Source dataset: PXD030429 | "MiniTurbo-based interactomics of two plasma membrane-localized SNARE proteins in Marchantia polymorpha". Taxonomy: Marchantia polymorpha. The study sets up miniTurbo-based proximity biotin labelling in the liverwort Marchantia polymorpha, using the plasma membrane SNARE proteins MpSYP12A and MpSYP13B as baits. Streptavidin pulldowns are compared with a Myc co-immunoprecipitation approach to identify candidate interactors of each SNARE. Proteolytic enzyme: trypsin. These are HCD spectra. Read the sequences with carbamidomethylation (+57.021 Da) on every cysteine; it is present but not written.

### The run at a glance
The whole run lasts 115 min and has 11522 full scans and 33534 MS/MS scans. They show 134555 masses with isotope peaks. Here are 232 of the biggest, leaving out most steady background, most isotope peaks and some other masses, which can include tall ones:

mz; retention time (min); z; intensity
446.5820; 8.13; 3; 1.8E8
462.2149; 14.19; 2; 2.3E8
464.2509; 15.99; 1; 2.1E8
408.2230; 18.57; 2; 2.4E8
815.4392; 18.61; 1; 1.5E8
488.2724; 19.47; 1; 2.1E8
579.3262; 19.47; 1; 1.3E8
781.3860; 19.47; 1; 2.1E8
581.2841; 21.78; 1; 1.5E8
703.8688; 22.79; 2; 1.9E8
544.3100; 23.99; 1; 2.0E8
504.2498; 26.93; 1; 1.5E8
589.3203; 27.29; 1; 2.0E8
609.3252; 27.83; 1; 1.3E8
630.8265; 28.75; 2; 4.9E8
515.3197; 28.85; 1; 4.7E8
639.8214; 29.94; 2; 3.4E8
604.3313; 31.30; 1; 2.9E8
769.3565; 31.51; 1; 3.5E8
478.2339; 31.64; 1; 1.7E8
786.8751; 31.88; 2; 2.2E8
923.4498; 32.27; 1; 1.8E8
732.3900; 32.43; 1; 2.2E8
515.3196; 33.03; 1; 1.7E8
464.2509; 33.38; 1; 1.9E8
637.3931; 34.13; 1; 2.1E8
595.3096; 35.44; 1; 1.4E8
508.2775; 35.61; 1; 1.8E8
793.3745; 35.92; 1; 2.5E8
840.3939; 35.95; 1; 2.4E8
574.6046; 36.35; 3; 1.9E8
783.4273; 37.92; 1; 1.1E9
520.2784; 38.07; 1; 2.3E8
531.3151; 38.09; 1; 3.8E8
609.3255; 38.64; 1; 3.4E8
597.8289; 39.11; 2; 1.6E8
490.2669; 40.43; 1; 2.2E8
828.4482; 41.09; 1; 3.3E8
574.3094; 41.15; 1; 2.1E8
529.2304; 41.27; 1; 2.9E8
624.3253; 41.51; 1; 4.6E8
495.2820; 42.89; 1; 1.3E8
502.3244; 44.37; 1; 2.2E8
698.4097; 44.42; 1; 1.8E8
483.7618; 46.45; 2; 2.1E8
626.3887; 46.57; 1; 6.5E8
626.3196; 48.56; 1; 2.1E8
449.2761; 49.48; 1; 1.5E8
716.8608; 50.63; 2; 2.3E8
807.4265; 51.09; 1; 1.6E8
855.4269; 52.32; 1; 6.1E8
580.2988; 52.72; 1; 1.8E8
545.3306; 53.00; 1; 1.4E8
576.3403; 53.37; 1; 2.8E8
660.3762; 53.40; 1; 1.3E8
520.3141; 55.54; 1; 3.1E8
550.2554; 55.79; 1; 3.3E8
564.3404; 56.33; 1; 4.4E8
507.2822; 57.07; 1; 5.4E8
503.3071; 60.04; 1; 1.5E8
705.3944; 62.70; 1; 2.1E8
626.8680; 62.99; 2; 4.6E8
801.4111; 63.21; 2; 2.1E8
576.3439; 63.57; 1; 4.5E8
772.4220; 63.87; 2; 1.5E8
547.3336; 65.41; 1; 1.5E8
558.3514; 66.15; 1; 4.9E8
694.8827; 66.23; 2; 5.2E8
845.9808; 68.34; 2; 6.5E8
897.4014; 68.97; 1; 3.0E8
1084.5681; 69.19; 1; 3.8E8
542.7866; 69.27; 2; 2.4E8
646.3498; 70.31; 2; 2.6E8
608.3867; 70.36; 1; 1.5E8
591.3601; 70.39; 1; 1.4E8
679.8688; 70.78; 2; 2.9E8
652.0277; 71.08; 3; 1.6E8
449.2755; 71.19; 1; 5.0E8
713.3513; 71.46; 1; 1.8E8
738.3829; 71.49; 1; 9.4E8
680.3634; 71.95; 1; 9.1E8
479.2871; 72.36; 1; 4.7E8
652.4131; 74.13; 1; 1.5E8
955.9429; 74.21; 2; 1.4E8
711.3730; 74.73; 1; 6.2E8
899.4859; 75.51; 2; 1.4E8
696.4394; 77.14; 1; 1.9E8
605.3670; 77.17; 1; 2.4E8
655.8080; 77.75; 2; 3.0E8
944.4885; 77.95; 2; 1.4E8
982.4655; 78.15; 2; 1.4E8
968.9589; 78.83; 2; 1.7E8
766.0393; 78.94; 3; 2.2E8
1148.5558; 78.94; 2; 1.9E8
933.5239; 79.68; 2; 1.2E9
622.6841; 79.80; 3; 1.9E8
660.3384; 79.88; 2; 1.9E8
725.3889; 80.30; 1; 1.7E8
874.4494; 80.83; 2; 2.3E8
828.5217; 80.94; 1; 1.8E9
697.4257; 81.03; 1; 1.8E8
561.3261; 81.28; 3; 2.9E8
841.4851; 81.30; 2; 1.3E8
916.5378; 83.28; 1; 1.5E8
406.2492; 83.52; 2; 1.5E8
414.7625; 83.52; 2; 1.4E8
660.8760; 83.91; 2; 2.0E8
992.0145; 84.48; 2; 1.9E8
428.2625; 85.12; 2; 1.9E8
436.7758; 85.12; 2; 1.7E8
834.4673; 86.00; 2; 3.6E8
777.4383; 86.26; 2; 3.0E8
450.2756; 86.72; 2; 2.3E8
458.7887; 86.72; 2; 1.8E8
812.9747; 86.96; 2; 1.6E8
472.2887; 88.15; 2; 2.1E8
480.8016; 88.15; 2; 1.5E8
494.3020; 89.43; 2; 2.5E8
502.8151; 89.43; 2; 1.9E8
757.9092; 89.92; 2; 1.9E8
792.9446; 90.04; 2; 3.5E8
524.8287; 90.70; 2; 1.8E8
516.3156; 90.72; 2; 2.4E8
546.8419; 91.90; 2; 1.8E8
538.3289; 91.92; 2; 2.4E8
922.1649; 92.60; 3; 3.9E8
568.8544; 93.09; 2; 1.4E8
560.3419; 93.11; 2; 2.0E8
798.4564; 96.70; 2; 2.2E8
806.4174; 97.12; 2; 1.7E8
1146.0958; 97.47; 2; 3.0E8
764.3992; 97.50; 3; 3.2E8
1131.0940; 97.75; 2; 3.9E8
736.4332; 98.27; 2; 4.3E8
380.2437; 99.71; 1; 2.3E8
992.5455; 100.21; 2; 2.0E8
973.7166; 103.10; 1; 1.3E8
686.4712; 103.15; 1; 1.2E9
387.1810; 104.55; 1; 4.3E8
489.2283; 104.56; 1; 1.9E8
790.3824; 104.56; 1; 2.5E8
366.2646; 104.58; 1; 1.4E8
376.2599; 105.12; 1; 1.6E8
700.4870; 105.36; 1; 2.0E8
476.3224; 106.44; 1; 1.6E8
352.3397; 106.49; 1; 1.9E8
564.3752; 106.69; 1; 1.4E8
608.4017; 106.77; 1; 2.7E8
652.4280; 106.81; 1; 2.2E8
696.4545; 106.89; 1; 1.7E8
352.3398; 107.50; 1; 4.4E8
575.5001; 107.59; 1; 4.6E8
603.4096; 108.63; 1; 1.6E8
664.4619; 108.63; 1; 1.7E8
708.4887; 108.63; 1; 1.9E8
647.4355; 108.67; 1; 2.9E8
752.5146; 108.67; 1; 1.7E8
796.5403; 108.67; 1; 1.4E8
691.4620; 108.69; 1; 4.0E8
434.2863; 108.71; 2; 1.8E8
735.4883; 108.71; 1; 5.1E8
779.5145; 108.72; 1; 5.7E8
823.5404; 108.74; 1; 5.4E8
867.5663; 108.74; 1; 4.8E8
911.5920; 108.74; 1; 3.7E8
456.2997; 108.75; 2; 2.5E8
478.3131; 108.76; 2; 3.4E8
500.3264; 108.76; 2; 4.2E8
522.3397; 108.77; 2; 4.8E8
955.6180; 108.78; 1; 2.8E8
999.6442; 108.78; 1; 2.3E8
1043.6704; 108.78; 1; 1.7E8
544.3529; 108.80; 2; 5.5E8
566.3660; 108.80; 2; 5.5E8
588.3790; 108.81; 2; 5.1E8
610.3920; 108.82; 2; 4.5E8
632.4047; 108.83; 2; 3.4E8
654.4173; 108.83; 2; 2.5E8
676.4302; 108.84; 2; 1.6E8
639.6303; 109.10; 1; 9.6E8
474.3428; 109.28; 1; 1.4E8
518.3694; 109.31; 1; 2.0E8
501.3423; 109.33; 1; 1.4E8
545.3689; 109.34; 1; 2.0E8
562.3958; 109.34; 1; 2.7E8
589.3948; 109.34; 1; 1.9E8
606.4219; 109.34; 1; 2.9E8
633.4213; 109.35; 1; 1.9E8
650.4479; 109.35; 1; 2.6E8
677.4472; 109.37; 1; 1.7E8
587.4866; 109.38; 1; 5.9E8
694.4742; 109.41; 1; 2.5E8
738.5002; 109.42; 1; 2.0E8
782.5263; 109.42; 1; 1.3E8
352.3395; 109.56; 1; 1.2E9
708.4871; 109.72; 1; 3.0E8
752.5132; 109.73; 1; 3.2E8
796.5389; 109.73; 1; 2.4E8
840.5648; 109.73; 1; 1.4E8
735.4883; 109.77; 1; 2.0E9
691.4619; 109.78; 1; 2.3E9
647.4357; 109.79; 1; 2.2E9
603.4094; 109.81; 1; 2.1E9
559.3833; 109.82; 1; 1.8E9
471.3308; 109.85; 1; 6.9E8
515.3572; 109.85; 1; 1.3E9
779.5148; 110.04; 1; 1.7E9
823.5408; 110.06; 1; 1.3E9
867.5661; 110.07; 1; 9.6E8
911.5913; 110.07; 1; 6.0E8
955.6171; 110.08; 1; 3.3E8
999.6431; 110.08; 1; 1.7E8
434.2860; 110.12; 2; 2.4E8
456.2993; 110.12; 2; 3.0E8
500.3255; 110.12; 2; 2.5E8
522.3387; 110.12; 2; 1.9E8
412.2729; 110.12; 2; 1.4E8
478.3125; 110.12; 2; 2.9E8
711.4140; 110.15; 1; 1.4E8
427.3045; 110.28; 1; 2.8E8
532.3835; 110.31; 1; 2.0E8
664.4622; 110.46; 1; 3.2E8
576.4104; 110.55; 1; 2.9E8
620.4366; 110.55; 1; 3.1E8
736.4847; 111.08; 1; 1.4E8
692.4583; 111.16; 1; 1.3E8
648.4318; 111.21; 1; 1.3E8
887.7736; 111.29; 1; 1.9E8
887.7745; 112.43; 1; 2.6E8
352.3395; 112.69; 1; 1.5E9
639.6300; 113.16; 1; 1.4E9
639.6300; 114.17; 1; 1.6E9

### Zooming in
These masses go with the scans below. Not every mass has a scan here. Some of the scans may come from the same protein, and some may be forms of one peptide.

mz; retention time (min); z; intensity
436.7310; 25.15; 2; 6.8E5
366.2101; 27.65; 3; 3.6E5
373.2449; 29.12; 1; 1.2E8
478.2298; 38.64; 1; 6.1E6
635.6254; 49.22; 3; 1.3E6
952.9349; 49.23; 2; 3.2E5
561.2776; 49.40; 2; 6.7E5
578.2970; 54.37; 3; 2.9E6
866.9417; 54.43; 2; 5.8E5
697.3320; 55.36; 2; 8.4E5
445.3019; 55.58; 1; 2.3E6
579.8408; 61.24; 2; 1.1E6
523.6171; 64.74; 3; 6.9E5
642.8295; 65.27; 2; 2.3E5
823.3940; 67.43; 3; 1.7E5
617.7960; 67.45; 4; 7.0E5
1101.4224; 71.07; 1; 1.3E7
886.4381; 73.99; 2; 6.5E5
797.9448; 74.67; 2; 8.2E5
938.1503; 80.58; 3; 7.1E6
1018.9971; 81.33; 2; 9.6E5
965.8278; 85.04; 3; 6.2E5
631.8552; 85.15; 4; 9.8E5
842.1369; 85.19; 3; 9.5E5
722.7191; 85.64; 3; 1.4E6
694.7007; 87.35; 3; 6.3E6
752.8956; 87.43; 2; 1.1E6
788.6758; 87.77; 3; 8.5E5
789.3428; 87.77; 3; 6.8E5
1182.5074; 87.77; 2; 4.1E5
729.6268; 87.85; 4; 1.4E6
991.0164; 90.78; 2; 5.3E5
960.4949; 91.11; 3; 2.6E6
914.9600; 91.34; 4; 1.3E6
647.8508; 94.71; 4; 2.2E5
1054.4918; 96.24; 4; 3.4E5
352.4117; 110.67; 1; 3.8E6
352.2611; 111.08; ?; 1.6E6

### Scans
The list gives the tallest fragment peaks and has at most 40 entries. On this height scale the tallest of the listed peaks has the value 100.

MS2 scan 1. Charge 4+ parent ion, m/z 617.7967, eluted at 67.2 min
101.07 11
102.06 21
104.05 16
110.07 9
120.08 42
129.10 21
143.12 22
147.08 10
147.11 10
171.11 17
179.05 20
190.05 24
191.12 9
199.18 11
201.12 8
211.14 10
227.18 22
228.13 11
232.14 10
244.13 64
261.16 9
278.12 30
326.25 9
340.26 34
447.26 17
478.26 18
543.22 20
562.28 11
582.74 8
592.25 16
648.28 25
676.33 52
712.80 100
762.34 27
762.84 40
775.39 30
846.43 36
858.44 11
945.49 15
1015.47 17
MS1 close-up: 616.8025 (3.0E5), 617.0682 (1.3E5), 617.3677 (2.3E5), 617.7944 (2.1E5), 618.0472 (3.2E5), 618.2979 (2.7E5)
Assigned peaks: b12^2 (712.80), y7 (676.33), b13^2+i (762.84), y9 (846.43), y8 (775.39), b13^2 (762.34), b11^2 (648.28), internal-VA-CO (143.12), imm. E (102.06), y1-H2O (129.10), b9^2 (543.22), y5 (447.26), internal-VA (171.11), y10 (945.49), y6 (562.28), y1 (147.11), internal-PL (211.14), imm. H (110.07), b10-H2O^2 (582.74)
Leading candidate: CWHGRGDESPLEVVAVNDSGGVK, 90%

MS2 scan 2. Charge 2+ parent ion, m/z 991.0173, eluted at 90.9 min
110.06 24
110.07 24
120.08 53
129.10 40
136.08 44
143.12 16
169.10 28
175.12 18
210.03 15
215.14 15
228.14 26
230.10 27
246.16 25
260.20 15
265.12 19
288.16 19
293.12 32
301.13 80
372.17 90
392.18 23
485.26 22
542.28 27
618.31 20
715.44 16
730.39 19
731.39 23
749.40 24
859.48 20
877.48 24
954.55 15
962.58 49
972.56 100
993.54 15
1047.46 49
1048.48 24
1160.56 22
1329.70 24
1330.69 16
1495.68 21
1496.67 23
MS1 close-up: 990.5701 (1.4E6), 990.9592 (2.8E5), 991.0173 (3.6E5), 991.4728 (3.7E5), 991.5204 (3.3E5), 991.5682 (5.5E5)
Assigned peaks: imm. F (120.08), imm. Y (136.08), y1-H2O (129.10), b2 (293.12), y13 (1329.70), b3 (392.18), a2 (265.12), y7 (715.44), y2 (260.20)
Leading candidate: EYVFIANSDNLGAIVDLK, 90%

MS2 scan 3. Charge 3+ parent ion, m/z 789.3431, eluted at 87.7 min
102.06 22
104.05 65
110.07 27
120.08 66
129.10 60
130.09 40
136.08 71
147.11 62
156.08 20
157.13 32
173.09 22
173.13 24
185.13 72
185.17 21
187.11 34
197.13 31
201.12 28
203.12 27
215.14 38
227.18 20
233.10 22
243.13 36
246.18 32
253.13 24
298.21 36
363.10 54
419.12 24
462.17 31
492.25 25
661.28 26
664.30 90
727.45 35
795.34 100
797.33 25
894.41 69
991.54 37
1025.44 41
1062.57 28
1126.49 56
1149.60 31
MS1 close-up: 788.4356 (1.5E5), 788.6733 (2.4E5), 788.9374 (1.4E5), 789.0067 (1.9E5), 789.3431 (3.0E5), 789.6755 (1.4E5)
Assigned peaks: y7 (795.34), y6 (664.30), y8 (894.41), imm. M (104.05), y1 (147.11), y1-H2O (129.10), y10 (1126.49), b3 (363.10), y9 (1025.44), y1-NH3 (130.09), internal-LT (215.14), internal-VS (187.11), y2 (246.18), internal-LT-H2O (197.13), b4 (462.17), internal-TV (201.12), y4 (492.25), internal-MGDD (419.12), internal-TV-CO (173.13), internal-TM (233.10)
Leading candidate: CSDVSSTVDSSLTMVMGDDMVK picked at isotope +2, 90%

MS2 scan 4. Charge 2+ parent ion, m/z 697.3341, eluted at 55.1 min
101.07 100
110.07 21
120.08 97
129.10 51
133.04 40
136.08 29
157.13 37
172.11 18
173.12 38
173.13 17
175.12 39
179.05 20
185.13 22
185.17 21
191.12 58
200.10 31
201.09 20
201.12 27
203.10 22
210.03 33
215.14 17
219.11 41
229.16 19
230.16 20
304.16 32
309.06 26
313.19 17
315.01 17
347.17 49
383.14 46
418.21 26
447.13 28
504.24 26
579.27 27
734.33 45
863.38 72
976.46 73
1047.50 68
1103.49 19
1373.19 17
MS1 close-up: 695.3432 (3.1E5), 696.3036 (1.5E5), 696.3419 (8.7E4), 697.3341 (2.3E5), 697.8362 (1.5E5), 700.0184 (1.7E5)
Assigned peaks: imm. Q (101.07), imm. F (120.08), y8 (976.46), y7 (863.38), y9 (1047.50), a2 (191.12), b3 (347.17), y6 (734.33), b2 (219.11), y1 (175.12), internal-AL-CO (157.13), y2 (304.16), internal-QA (200.10), y10-H2O^2 (579.27), y4 (504.24), b4 (418.21), internal-AL (185.13), internal-EA (201.09), internal-QA-CO (172.11), internal-QAL (313.19)
Leading candidate: AFQALETEAEER, 99%

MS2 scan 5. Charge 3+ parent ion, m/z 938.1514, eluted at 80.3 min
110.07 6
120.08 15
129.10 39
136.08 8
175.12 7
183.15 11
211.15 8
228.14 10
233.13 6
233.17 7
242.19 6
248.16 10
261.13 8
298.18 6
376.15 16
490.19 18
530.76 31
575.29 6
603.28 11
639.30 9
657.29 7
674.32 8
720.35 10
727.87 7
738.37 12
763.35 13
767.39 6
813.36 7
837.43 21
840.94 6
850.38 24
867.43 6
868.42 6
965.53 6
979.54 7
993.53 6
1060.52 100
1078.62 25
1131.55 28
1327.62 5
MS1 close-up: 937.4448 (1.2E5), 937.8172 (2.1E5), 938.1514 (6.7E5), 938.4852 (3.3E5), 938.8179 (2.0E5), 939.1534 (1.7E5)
Assigned peaks: y10 (1060.52), y1-H2O (129.10), y10^2 (530.76), y11 (1131.55), b10 (1078.62), y8 (850.38), internal-PYDN (490.19), internal-PYD (376.15), y7 (763.35), internal-PYDNL (603.28), internal-PL-CO (183.15), internal-NL (228.14), y2 (248.16), internal-PPTDEV (639.30), imm. Y (136.08), internal-PY (261.13), internal-PL (211.15), internal-PYDNLA (674.32), b9 (979.54), b15^2 (840.94), b2 (242.19), internal-PY-CO (233.13), internal-PLS (298.18), y16^2 (867.43)
Leading candidate: IKPPTDEVVVPYDNLAPLSGEEAETK picked at isotope +1, 90%

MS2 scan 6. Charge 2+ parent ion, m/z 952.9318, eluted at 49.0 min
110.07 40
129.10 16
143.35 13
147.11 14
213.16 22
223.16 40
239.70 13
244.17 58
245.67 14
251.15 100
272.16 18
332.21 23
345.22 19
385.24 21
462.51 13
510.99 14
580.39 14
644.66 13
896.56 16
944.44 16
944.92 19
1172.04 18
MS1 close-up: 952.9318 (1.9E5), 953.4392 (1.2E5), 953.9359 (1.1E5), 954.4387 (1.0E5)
Assigned peaks: b2 (251.15), y2 (244.17), a2 (223.16), imm. H (110.07), b3-H2O (332.21), internal-LV (213.16), y3 (345.22), y1-H2O (129.10), precursor-NH3^2 (944.44), y1 (147.11)
Leading candidate: HLVNNGNEYCMEVTPK, 90%

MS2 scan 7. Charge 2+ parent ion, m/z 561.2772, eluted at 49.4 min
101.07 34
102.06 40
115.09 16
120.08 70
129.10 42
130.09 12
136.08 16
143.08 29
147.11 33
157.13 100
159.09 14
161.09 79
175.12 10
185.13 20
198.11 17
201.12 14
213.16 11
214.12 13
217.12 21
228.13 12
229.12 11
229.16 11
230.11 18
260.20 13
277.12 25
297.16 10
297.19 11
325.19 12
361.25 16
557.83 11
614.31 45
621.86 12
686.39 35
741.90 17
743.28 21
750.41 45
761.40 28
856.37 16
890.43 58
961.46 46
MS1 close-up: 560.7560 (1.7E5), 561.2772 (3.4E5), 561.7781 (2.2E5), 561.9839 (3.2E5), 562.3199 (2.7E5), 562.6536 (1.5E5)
Assigned peaks: y2 (161.09), imm. F (120.08), b7 (890.43), b8 (961.46), b5 (614.31), imm. E (102.06), imm. Q (101.07), y2-H2O (143.08), y3-H2O (214.12)
Leading candidate: KDQELFEAAA, 90%

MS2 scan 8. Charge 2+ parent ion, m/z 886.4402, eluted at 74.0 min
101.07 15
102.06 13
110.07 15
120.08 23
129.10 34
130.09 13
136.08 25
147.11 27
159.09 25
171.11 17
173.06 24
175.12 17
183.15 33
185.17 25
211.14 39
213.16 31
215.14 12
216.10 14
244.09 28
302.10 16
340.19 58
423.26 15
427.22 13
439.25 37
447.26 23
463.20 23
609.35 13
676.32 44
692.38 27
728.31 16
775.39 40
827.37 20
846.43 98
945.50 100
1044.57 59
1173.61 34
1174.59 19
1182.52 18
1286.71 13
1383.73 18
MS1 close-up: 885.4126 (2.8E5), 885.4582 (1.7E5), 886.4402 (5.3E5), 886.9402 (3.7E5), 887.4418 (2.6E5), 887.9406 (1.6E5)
Relative to scan 1, the neutral mass is about 696.29 Da lighter. Shared peaks include that scan's y1, y5, y7, y8, y9 and y10.
Assigned peaks: y10 (945.50), y9 (846.43), y11 (1044.57), internal-PLE (340.19), y7 (676.32), y8 (775.39), internal-PL (211.14), internal-PLEV (439.25), y1-H2O (129.10), y12 (1173.61), internal-PL-CO (183.15), y14^2 (692.38), y1 (147.11), b2 (173.06), y5 (447.26), b8 (827.37), y14 (1383.73), internal-VA (171.11), b7 (728.31), b3 (302.10), y13 (1286.71), imm. E (102.06), internal-ESPL (427.22), y1-NH3 (130.09)
Leading candidate: GDESPLEVVAVNDSGGVK, 99%

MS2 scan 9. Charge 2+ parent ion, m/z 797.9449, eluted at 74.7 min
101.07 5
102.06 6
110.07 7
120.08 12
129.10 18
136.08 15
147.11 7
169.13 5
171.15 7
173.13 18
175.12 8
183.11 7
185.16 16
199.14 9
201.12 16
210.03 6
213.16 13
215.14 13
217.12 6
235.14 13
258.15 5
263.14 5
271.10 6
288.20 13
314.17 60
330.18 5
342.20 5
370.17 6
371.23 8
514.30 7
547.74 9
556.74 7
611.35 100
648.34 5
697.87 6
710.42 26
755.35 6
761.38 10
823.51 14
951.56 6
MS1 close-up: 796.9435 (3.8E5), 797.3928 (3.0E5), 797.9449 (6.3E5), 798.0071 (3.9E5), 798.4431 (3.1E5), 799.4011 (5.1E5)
Assigned peaks: y5 (611.35), y6 (710.42), a2 (185.16), y7 (823.51), y2 (288.20), b2 (213.16), y1 (175.12), y4 (514.30), imm. E (102.06), y8 (951.56), b7-NH3 (755.35), b3 (342.20), imm. Q (101.07)
Leading candidate: VLESTNQIVPPELR, 99%

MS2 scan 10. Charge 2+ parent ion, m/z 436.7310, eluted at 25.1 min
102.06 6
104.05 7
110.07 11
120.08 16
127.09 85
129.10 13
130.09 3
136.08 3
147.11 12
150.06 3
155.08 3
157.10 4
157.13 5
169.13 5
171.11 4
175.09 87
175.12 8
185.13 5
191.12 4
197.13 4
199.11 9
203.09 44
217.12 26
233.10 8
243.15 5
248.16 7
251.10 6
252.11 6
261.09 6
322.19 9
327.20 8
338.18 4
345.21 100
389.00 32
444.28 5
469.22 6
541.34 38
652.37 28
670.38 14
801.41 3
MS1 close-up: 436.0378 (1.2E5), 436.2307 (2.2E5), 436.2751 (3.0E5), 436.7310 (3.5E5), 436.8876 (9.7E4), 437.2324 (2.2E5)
Assigned peaks: y3 (345.21), a2 (175.09), b2 (203.09), y5 (541.34), y6-H2O (652.37), y6 (670.38), y1-H2O (129.10), y1 (147.11), internal-PT (199.11), internal-ME-CO (233.10), y3-H2O (327.20), imm. M (104.05), y2 (248.16), internal-ME (261.09), imm. E (102.06), internal-PV-CO (169.13), y4 (444.28), internal-PV (197.13), internal-PT-CO (171.11), y1-NH3 (130.09)
Leading candidate: AMEPVPTK, 99%

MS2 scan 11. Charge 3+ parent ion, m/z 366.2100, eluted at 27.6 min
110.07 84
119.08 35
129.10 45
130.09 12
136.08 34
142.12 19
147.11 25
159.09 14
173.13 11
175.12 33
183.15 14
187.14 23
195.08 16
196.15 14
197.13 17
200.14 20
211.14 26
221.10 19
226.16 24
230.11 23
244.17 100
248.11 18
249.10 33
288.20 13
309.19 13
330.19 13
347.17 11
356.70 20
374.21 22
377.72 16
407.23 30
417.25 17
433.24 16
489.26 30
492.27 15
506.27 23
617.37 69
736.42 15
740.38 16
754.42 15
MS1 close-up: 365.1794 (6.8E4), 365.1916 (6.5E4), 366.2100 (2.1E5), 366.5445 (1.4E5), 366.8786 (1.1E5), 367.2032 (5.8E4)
Assigned peaks: y2 (244.17), imm. H (110.07), y5 (617.37), y1-H2O (129.10), imm. Y (136.08), y3 (407.23), internal-PL (211.14), y1 (147.11), y2-H2O (226.16), a2 (187.14), internal-TQ (230.11), internal-PLY (374.21), b2-H2O (197.13), y7-NH3^2 (433.24), y6^2 (377.72), y8^2 (492.27), y6 (754.42), internal-PL-CO (183.15), y5^2 (309.19), y1-NH3 (130.09)
Leading candidate: LTQHPLYPK, 99%

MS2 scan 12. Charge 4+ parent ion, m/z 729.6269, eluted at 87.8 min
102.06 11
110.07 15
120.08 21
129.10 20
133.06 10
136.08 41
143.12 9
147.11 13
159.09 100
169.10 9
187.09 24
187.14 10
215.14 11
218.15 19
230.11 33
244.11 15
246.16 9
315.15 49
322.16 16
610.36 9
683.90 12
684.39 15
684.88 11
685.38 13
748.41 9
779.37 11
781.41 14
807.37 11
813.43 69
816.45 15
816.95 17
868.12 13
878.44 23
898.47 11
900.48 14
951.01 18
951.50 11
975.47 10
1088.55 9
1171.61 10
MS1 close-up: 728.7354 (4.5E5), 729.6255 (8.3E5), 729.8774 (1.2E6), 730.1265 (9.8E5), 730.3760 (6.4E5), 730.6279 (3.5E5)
Assigned peaks: imm. W (159.09), y23^3 (813.43), b3 (315.15), imm. Y (136.08), imm. F (120.08), y1-H2O (129.10), y2 (218.15), y15^2+i (816.95), y15^2 (816.45), imm. H (110.07), internal-GW (244.11), y1 (147.11), imm. E (102.06), internal-PA (169.10)
Leading candidate: AGWYPPGHGDVFPALYNSGKLDELIAK, 60%

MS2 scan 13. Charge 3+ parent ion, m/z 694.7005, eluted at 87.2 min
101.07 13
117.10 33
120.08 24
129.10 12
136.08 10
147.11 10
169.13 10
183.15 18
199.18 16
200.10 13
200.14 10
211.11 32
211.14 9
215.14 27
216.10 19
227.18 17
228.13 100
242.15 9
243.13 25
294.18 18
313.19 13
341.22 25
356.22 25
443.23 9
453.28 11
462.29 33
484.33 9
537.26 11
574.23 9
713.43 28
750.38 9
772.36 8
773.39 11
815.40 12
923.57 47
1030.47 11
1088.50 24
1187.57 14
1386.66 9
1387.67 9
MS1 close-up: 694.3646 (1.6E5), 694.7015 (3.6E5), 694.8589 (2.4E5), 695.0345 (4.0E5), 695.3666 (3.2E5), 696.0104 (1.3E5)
Assigned peaks: b2 (228.13), b2-NH3 (211.11), b3 (341.22), internal-LLE (356.22), imm. F (120.08), y9 (1088.50), y2 (294.18), y10 (1187.57), imm. Q (101.07), internal-IAQ (313.19), y1-H2O (129.10), y6 (773.39), y4 (537.26), a2 (200.14), y1 (147.11), y13^2 (750.38), y12+i (1387.67), y12 (1386.66)
Leading candidate: VQLLEIAQVADEHVNEFK, 99%

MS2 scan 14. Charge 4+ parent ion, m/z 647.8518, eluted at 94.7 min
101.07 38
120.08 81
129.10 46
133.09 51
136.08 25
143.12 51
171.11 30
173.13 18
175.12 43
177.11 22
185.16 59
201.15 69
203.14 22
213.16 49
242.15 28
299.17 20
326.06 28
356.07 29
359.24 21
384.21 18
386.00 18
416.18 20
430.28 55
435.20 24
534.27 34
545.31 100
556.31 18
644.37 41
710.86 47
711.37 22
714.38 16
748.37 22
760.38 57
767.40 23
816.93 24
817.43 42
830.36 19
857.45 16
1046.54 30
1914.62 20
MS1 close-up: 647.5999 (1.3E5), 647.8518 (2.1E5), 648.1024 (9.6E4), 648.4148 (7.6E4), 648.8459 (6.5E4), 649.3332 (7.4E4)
Assigned peaks: y5 (545.31), internal-VI-CO (185.16), y14^2 (760.38), y4 (430.28), a2 (143.12), internal-VI (213.16), y13^2 (710.86), y1 (175.12), y15^2+i (817.43), y6 (644.37), imm. Q (101.07), y10 (1046.54), b2 (171.11), internal-AAV (242.15), y15^2 (816.93), b9-H2O (767.40), y3 (359.24), b3 (299.17), b6 (556.31), b8 (714.38), y16-H2O^2 (857.45)
Leading candidate: AVQSGLGTAAVIVMDKSTDVVDAIAR picked at isotope +1, 99%

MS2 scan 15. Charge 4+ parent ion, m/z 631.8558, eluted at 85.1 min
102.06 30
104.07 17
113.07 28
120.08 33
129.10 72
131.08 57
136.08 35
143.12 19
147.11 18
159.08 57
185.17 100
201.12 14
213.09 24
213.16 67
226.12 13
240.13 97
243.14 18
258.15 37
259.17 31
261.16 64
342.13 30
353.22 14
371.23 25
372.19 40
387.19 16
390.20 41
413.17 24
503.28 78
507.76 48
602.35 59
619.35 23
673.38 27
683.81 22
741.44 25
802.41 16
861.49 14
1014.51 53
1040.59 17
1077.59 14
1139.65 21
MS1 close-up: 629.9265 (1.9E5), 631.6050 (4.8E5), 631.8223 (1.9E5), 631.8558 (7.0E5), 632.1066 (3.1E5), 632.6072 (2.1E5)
Assigned peaks: internal-VI-CO (185.17), b3-H2O (240.13), y4 (503.28), y1-H2O (129.10), internal-VI (213.16), y2 (261.16), y5 (602.35), y2^2 (131.08), b2 (159.08), y9 (1014.51), y9^2 (507.76), y3 (390.20), y3-H2O (372.19), b3 (258.15), internal-PDE (342.13), imm. E (102.06), y6 (673.38), b4 (371.23), internal-PD (213.09), internal-PDEA (413.17), y1 (147.11), y4-H2O^2 (243.14), b4-H2O (353.22), b16^2 (861.49), internal-TV (201.12)
Leading candidate: GTVIVDALKEKLEIPDEAVIENK picked at isotope +1, 99%

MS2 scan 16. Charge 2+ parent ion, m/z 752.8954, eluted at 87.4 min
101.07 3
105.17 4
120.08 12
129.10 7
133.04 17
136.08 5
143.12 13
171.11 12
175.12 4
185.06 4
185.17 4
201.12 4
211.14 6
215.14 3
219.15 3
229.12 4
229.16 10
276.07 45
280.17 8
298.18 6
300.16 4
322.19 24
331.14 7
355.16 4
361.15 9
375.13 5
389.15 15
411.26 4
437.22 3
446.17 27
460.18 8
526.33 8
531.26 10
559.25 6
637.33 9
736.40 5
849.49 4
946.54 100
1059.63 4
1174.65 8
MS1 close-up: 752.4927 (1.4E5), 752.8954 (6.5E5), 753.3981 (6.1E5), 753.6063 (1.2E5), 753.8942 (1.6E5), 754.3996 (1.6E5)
Assigned peaks: y8 (946.54), internal-CD (276.07), b4 (446.17), y2 (322.19), imm. C(cam) (133.04), internal-CDI (389.15), a2 (143.12), b2 (171.11), imm. F (120.08), a5 (531.26), y5 (637.33), y10 (1174.65), b3 (331.14), b5 (559.25), internal-IP (211.14), internal-VCD (375.13), y6 (736.40), y1 (175.12), y9 (1059.63), y7 (849.49), internal-DI (229.12), internal-SI (201.12), y3 (437.22)
Leading candidate: AVCDIPLVSIDFR, 99%

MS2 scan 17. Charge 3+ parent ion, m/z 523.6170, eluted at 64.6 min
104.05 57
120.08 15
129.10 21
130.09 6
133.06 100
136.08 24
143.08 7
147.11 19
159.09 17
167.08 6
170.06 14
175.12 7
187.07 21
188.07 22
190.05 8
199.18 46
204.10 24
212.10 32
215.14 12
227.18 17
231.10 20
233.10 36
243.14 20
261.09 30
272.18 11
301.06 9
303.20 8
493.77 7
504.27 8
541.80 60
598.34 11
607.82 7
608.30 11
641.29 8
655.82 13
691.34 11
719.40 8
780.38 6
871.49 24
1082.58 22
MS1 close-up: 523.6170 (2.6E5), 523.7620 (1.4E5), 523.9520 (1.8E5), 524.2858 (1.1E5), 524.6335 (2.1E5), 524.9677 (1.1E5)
Assigned peaks: y10^2 (541.80), imm. M (104.05), a2 (233.10), b2 (261.09), y8 (871.49), y10 (1082.58), y1-H2O (129.10), y1 (147.11), y11^2 (598.34), y13^2 (719.40), y3 (303.20), y1-NH3 (130.09)
Leading candidate: MEIIPNPKEVDGVK, 99%

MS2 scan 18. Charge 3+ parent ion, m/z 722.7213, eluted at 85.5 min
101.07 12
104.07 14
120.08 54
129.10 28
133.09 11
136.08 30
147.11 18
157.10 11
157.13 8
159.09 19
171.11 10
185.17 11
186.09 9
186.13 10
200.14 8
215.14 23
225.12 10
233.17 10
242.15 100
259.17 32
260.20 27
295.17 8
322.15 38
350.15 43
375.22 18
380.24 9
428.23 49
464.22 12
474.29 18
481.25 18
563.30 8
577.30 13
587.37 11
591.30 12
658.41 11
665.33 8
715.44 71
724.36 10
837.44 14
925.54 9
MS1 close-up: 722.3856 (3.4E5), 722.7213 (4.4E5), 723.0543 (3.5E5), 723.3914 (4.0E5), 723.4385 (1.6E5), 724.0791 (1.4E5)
Compared with scan 2, this peptide measures about 185.12 Da heavier. The peaks in common include that scan's y2 and y7. Moved by the same mass: that scan's b3 to 577.30 (b5 here).
Assigned peaks: internal-LGA (242.15), y7 (715.44), imm. F (120.08), imm. Y (136.08), y1-H2O (129.10), y2 (260.20), y4 (474.29), y1 (147.11), y3 (375.22), b7 (837.44), b5 (577.30), y6 (658.41), y5 (587.37), b6 (724.36), b2 (186.13), y9-NH3 (925.54)
Leading candidate: GKEYVFIANSDNLGAIVDLK, 99%

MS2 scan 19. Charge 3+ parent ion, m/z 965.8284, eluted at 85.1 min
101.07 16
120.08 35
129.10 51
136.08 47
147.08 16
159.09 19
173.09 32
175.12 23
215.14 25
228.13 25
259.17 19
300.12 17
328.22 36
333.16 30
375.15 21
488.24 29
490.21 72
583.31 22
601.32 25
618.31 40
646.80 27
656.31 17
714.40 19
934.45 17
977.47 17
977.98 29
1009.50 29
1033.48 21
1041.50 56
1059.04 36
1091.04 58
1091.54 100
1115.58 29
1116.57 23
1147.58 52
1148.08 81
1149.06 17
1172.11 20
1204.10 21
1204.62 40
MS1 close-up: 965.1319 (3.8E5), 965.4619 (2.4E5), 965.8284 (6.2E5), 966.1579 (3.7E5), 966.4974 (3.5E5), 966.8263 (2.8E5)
Assigned peaks: y19^2+i (1091.54), y20^2+i (1148.08), y19^2 (1091.04), y18^2 (1041.50), y20^2 (1147.58), imm. Y (136.08), y19-CH4SO^2 (1059.04), b2 (173.09), y20-CH4SO^2 (1115.58), y18-CH4SO^2 (1009.50), y17^2+i (977.98), b5 (488.24), b6 (601.32), y1 (175.12), b6-H2O (583.31), b4 (375.15), b7 (714.40), y17^2 (977.47), imm. Q (101.07)
Leading candidate: ATSDLLLVQSDLYTM[Oxidation]EEGSVLRNPAR picked at isotope +1, 90%

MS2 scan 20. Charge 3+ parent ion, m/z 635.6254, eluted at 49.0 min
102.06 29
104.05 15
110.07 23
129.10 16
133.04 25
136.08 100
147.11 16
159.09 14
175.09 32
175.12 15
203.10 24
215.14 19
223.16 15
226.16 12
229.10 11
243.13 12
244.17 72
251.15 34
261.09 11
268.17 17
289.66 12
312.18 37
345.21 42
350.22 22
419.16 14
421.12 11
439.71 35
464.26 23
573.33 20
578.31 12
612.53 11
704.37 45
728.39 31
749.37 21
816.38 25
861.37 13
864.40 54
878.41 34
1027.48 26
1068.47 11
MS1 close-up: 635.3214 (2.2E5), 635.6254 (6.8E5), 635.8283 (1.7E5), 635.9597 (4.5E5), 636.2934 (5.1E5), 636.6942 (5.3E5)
Same neutral mass as scan 6, in a different charge state and at about the same time. Shared peaks include that scan's b2, y1, y2 and y3.
Assigned peaks: imm. Y (136.08), y2 (244.17), y7 (864.40), y6 (704.37), y3 (345.21), b8^2 (439.71), b8 (878.41), b2 (251.15), imm. E (102.06), imm. C(cam) (133.04), b4 (464.26), imm. H (110.07), b3 (350.22), b7 (749.37), y5 (573.33), y1-H2O (129.10), y1 (147.11), a2 (223.16), imm. M (104.05), b5^2 (289.66), y2-H2O (226.16), b5 (578.31), internal-ME (261.09), internal-CME (421.12), internal-NN (229.10)
Leading candidate: HLVNNGNEYCMEVTPK, 99%

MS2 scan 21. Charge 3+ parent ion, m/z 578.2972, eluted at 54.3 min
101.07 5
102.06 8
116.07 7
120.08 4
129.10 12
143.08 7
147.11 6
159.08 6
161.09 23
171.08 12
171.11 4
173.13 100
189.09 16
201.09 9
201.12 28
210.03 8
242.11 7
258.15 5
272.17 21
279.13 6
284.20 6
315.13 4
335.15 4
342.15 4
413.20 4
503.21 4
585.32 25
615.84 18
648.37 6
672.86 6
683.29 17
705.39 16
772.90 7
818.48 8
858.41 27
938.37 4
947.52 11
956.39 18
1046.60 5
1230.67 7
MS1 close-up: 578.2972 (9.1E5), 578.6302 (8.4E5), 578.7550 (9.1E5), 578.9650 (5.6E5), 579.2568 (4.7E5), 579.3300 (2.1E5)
Assigned peaks: a2 (161.09), y11^2 (615.84), y6 (705.39), b2 (189.09), b2-H2O (171.08), y1-H2O (129.10), y8 (947.52), y7 (818.48), imm. E (102.06), b3-H2O (242.11), y14^2 (772.90), y11 (1230.67), y5 (648.37), y12^2 (672.86), y1 (147.11), y9 (1046.60), internal-AEN (315.13), imm. F (120.08), b5 (503.21), internal-PSVE (413.20)
Leading candidate: TSAENPSVELGPEFKK, 99%

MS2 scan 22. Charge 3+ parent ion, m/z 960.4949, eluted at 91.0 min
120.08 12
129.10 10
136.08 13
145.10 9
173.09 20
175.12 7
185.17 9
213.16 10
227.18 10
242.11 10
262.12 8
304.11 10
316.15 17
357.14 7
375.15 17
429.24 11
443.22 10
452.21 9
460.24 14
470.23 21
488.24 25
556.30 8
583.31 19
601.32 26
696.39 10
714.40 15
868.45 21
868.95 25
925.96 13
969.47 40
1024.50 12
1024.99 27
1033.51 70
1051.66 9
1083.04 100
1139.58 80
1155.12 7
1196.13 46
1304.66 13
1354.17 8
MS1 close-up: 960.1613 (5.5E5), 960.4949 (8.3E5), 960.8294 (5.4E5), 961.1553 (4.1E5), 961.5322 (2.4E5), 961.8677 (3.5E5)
Assigned peaks: y19^2 (1083.04), y20^2 (1139.58), y18^2 (1033.51), y21^2 (1196.13), y17^2 (969.47), y18-NH3^2 (1024.99), b6 (601.32), y15^2+i (868.95), b5 (488.24), b5-H2O (470.23), y15^2 (868.45), b2 (173.09), b6-H2O (583.31), b4 (375.15), internal-SDL (316.15), b7 (714.40), a5 (460.24), y16^2 (925.96), imm. Y (136.08), y18-H2O^2 (1024.50), internal-SDLL (429.24), internal-LL (227.18), b3-H2O (242.11), internal-LV (213.16), internal-TSD (304.11), b7-H2O (696.39), a2 (145.10), internal-LV-CO (185.17), y1 (175.12), b4-H2O (357.14)
Leading candidate: ATSDLLLVQSDLYTMEEGSVLRNPAR picked at isotope +1, 90%

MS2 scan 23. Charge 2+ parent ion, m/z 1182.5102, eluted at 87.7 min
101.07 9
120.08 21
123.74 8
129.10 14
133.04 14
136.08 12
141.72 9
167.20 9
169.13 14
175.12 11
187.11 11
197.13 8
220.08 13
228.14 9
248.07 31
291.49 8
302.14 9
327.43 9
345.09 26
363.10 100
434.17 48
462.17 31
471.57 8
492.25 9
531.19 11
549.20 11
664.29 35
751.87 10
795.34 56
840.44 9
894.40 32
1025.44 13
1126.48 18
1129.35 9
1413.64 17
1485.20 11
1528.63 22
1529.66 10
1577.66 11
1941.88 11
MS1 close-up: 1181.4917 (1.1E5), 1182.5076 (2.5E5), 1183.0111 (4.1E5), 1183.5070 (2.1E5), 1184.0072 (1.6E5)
Assigned peaks: b3 (363.10), y7 (795.34), a4 (434.17), y6 (664.29), y8 (894.40), b2 (248.07), b4 (462.17), b3-H2O (345.09), y10 (1126.48), y13 (1413.64), y1-H2O (129.10), a1 (133.04), y9 (1025.44), a2 (220.08), b5 (549.20), b5-H2O (531.19), internal-VS (187.11), internal-SDV (302.14), y4 (492.25)
Leading candidate: CSDVSSTVDSSLTMVMGDDMVK, 99%

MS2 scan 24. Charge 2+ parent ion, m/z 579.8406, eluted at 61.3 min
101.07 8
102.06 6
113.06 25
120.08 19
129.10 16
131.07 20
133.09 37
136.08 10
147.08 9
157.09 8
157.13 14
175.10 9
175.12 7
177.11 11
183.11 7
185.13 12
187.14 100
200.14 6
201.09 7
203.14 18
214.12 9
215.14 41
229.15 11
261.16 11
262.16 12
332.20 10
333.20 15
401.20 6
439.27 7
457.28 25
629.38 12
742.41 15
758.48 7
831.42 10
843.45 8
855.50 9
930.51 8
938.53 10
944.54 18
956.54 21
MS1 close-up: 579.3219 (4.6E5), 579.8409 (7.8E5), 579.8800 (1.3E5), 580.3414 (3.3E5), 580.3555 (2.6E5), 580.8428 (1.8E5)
Assigned peaks: a2 (187.14), b2 (215.14), b10 (956.54), y2 (203.14), y10 (944.54), b8 (742.41), y2-H2O (185.13), b10-H2O (938.53), b9 (843.45), y8 (758.48), b4 (401.20)
Leading candidate: TLADVKGGTLIA, 85%

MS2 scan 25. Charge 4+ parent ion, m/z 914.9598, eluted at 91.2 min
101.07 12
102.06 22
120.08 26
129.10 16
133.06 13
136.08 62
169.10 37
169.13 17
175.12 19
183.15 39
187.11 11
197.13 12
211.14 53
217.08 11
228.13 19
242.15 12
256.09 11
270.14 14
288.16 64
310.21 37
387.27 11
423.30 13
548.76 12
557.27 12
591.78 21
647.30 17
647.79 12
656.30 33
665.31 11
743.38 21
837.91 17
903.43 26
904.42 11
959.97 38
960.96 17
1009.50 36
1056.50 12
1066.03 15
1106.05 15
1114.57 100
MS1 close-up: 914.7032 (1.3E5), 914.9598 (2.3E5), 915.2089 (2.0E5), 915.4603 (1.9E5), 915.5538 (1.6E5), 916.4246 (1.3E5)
Assigned peaks: y19^2 (1114.57), imm. Y (136.08), internal-PL (211.14), internal-PL-CO (183.15), y16^2 (959.97), internal-VPL (310.21), y17^2 (1009.50), b12-H2O^2 (656.30), imm. F (120.08), y15^2 (903.43), imm. E (102.06), y19^3 (743.38), b11-H2O^2 (591.78), internal-LN (228.13), y1 (175.12), y14^2 (837.91), internal-VP-CO (169.13), y18^2 (1066.03), y19-NH3^2 (1106.05), internal-PLVL (423.30), internal-VP (197.13), a1 (101.07), b2 (242.15), b10-NH3^2 (548.76), b9 (1056.50), b10^2 (557.27), b12^2 (665.31), internal-SE (217.08), y3 (387.27)
Leading candidate: QIEHLNGTYGSEVPLVLMNSFNTHEDTLEIVR picked at isotope +1, 90%

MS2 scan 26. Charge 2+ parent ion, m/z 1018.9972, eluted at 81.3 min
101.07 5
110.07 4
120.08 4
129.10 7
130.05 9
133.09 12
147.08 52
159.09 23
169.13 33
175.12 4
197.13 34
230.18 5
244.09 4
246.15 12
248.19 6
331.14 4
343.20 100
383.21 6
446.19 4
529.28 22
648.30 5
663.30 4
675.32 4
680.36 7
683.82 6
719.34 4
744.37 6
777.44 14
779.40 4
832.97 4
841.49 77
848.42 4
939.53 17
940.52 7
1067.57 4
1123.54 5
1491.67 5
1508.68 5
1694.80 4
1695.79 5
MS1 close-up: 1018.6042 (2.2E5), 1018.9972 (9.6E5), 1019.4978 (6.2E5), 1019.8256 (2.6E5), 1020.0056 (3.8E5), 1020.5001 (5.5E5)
Assigned peaks: y3 (343.20), y1 (147.08), internal-PV (197.13), internal-PV-CO (169.13), imm. W (159.09), y4 (529.28), y2 (246.15), y1-NH3 (130.05), internal-WPV (383.21), b13^2 (683.82), b15-NH3 (1491.67), b12^2 (648.30), a1 (101.07), b10 (1123.54), imm. H (110.07), b16 (1694.80), internal-GDA (244.09), b7 (779.40), b14^2 (719.34), b13-NH3^2 (675.32)
Leading candidate: QIEGHTICALGDAAAWPVQ, 99%

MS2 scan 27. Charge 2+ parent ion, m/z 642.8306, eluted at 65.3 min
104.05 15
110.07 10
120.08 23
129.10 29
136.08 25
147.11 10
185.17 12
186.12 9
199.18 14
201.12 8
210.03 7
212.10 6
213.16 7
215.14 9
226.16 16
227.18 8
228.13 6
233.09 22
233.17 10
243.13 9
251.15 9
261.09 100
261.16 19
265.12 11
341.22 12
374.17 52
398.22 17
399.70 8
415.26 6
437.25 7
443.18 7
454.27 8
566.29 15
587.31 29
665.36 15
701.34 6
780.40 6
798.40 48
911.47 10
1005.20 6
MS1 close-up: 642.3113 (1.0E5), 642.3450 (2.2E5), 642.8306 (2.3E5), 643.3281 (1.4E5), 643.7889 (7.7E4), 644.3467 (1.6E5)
Compared with scan 17, the neutral mass is about 284.18 Da lighter. Recurring here: scan 17's b2. Moved by the same mass, divided by the ion's charge: that scan's y8 to 587.31 (y5 here), y10 to 798.40 (y7 here), y10^2 to 399.70 (y7^2 here).
Assigned peaks: b2 (261.09), b3 (374.17), y7 (798.40), y5 (587.31), a2 (233.09), internal-PK (226.16), internal-PNPKE (566.29), internal-PNPKEV (665.36), imm. M (104.05), internal-II-CO (199.18), internal-EI-CO (215.14), internal-EI (243.13), internal-II (227.18), y7^2 (399.70), internal-PKEV (454.27), internal-PN (212.10), y7-H2O (780.40)
Leading candidate: MEIIPNPKEVD, 99%

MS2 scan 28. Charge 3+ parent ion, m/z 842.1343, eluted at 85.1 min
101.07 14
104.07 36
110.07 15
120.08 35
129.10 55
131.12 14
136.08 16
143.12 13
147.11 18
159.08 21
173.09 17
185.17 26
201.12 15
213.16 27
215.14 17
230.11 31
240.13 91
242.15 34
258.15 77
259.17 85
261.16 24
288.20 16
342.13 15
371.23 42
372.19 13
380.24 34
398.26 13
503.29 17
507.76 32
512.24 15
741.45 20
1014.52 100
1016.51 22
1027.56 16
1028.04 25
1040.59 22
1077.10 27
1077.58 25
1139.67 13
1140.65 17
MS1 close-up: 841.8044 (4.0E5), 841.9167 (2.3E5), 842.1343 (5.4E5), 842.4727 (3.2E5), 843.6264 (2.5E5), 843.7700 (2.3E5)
Assigned peaks: y9 (1014.52), b3-H2O (240.13), b3 (258.15), y1-H2O (129.10), b4 (371.23), y9^2 (507.76), y19^2 (1077.10), internal-VI (213.16), internal-VI-CO (185.17), y2 (261.16), b2 (159.08), y1 (147.11), y4 (503.29), y18^2 (1027.56), internal-PDEAV (512.24), internal-PDE (342.13), internal-TV (201.12), y3-H2O (372.19)
Leading candidate: GTVIVDALKEKLEIPDEAVIENK picked at isotope +1, 90%

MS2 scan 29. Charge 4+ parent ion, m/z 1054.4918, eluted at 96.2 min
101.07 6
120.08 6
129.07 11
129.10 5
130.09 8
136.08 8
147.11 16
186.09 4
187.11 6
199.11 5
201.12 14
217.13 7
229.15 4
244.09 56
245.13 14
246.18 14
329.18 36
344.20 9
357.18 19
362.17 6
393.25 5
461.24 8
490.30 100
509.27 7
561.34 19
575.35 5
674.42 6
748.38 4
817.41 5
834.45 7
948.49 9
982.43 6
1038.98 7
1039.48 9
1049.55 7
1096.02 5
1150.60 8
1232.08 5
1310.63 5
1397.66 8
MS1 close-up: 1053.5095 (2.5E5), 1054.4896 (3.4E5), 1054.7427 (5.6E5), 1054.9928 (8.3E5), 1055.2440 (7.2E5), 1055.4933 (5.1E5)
Assigned peaks: y4 (490.30), b3 (244.09), a4 (329.18), b4 (357.18), y5 (561.34), y1 (147.11), internal-PF (245.13), y2 (246.18), internal-IS (201.12), b2 (129.07), internal-PFV (344.20), y8 (948.49), imm. Y (136.08), internal-PTYV (461.24), y12 (1397.66), y10 (1150.60), y1-NH3 (130.09), y9 (1049.55), y7 (834.45), internal-PF-CO (217.13), imm. F (120.08), internal-PTY (362.17), y6 (674.42), a2 (101.07), y11 (1310.63), y1-H2O (129.10), b8 (817.41), internal-PT (199.11), y3 (393.25), internal-AN (186.09), y2-NH3 (229.15)
Leading candidate: GADIPTYVMGVNEGDYSHEVANIISNASCTTNCLAPFVK, 90%

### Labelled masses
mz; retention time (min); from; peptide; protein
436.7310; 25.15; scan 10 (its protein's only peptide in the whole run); AMEPVPTK; AP complex mu/sigma subunit domain-containing protein (A0A176VQG7) (rests on one peptide)
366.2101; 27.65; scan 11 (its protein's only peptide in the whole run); LTQHPLYPK; Small ribosomal subunit protein uS17c (A0A176W5K7) (rests on one peptide)
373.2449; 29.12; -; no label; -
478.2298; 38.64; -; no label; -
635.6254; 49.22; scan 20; HLVNNGNEYCMEVTPK; UTP--glucose-1-phosphate uridylyltransferase (A0A176VMI2)
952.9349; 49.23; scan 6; HLVNNGNEYCMEVTPK; UTP--glucose-1-phosphate uridylyltransferase (A0A176VMI2)
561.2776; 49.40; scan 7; KDQELFEAAA; NADH dehydrogenase [ubiquinone] flavoprotein 1, mitochondrial (A0A176WBR8)
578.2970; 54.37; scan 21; TSAENPSVELGPEFKK; UTP--glucose-1-phosphate uridylyltransferase (A0A176VMI2)
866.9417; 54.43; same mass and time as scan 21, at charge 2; TSAENPSVELGPEFKK; UTP--glucose-1-phosphate uridylyltransferase (A0A176VMI2)
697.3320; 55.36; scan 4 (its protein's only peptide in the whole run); AFQALETEAEER; Uncharacterized protein (A0A176VZX2) (rests on one peptide)
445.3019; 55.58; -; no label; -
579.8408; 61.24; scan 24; TLADVKGGTLIA; UTP--glucose-1-phosphate uridylyltransferase (A0A176VMI2)
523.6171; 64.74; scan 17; MEIIPNPKEVDGVK; UTP--glucose-1-phosphate uridylyltransferase (A0A176VMI2)
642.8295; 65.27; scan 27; MEIIPNPKEVD; UTP--glucose-1-phosphate uridylyltransferase (A0A176VMI2)
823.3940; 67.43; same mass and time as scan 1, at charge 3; CWHGRGDESPLEVVAVNDSGGVK; Glyceraldehyde-3-phosphate dehydrogenase (A0A176VZ06)
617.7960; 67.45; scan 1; CWHGRGDESPLEVVAVNDSGGVK; Glyceraldehyde-3-phosphate dehydrogenase (A0A176VZ06)
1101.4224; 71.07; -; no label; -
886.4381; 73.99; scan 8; GDESPLEVVAVNDSGGVK; Glyceraldehyde-3-phosphate dehydrogenase (A0A176VZ06)
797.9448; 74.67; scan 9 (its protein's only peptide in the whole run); VLESTNQIVPPELR; RNA helicase (A0A176WJI7) (rests on one peptide)
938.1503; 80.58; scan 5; IKPPTDEVVVPYDNLAPLSGEEAETK picked at isotope +1; UTP--glucose-1-phosphate uridylyltransferase (A0A176VMI2)
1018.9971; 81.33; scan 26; QIEGHTICALGDAAAWPVQ; NADH dehydrogenase [ubiquinone] flavoprotein 1, mitochondrial (A0A176WBR8)
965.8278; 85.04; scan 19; ATSDLLLVQSDLYTM[Oxidation]EEGSVLRNPAR picked at isotope +1; UTP--glucose-1-phosphate uridylyltransferase (A0A176VMI2)
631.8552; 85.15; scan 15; GTVIVDALKEKLEIPDEAVIENK picked at isotope +1; UTP--glucose-1-phosphate uridylyltransferase (A0A176VMI2)
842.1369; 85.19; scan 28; GTVIVDALKEKLEIPDEAVIENK picked at isotope +1; UTP--glucose-1-phosphate uridylyltransferase (A0A176VMI2)
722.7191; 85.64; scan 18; GKEYVFIANSDNLGAIVDLK; UTP--glucose-1-phosphate uridylyltransferase (A0A176VMI2)
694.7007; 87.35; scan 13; VQLLEIAQVADEHVNEFK; UTP--glucose-1-phosphate uridylyltransferase (A0A176VMI2)
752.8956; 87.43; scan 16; AVCDIPLVSIDFR; Glyceraldehyde-3-phosphate dehydrogenase (A0A176VZ06)
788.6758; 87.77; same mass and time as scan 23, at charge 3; CSDVSSTVDSSLTMVMGDDMVK; Glyceraldehyde-3-phosphate dehydrogenase (A0A176VZ06)
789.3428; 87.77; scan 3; CSDVSSTVDSSLTMVMGDDMVK picked at isotope +2; Glyceraldehyde-3-phosphate dehydrogenase (A0A176VZ06)
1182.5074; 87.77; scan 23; CSDVSSTVDSSLTMVMGDDMVK; Glyceraldehyde-3-phosphate dehydrogenase (A0A176VZ06)
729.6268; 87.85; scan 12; AGWYPPGHGDVFPALYNSGKLDELIAK (uncertain); UTP--glucose-1-phosphate uridylyltransferase (A0A176VMI2), if the peptide is right
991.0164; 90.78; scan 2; EYVFIANSDNLGAIVDLK; UTP--glucose-1-phosphate uridylyltransferase (A0A176VMI2)
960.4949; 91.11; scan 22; ATSDLLLVQSDLYTMEEGSVLRNPAR picked at isotope +1; UTP--glucose-1-phosphate uridylyltransferase (A0A176VMI2)
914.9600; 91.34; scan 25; QIEHLNGTYGSEVPLVLMNSFNTHEDTLEIVR picked at isotope +1; UTP--glucose-1-phosphate uridylyltransferase (A0A176VMI2)
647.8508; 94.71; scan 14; AVQSGLGTAAVIVMDKSTDVVDAIAR picked at isotope +1; NADH dehydrogenase [ubiquinone] flavoprotein 1, mitochondrial (A0A176WBR8)
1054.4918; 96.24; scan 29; GADIPTYVMGVNEGDYSHEVANIISNASCTTNCLAPFVK; Glyceraldehyde-3-phosphate dehydrogenase (A0A176VZ06)
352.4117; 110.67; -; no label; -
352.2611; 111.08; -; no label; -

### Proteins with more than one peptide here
- Scans 1, 3, 8, 16, 23 and 29: 5 peptides of Glyceraldehyde-3-phosphate dehydrogenase (AXG93_812s1060, A0A176VZ06). These scans cover residues 108-130, 217-255 and 368-402 of its 457 residues.
- Scans 2, 5, 6, 13, 15, 17, 18, 19, 20, 21, 22, 24, 25, 27 and 28: 12 peptides of UTP--glucose-1-phosphate uridylyltransferase (AXG93_267s1180, A0A176VMI2). These scans cover residues 54-79, 122-153, 217-236, 240-267, 272-289, 320-333, 366-407 and 443-465 of its 476 residues. Scan 12 may belong here too.
- Scans 7, 14 and 26: 3 peptides of NADH dehydrogenase [ubiquinone] flavoprotein 1, mitochondrial (AXG93_977s1130, A0A176WBR8). These scans cover residues 429-454, 503-521 and 541-550 of its 550 residues.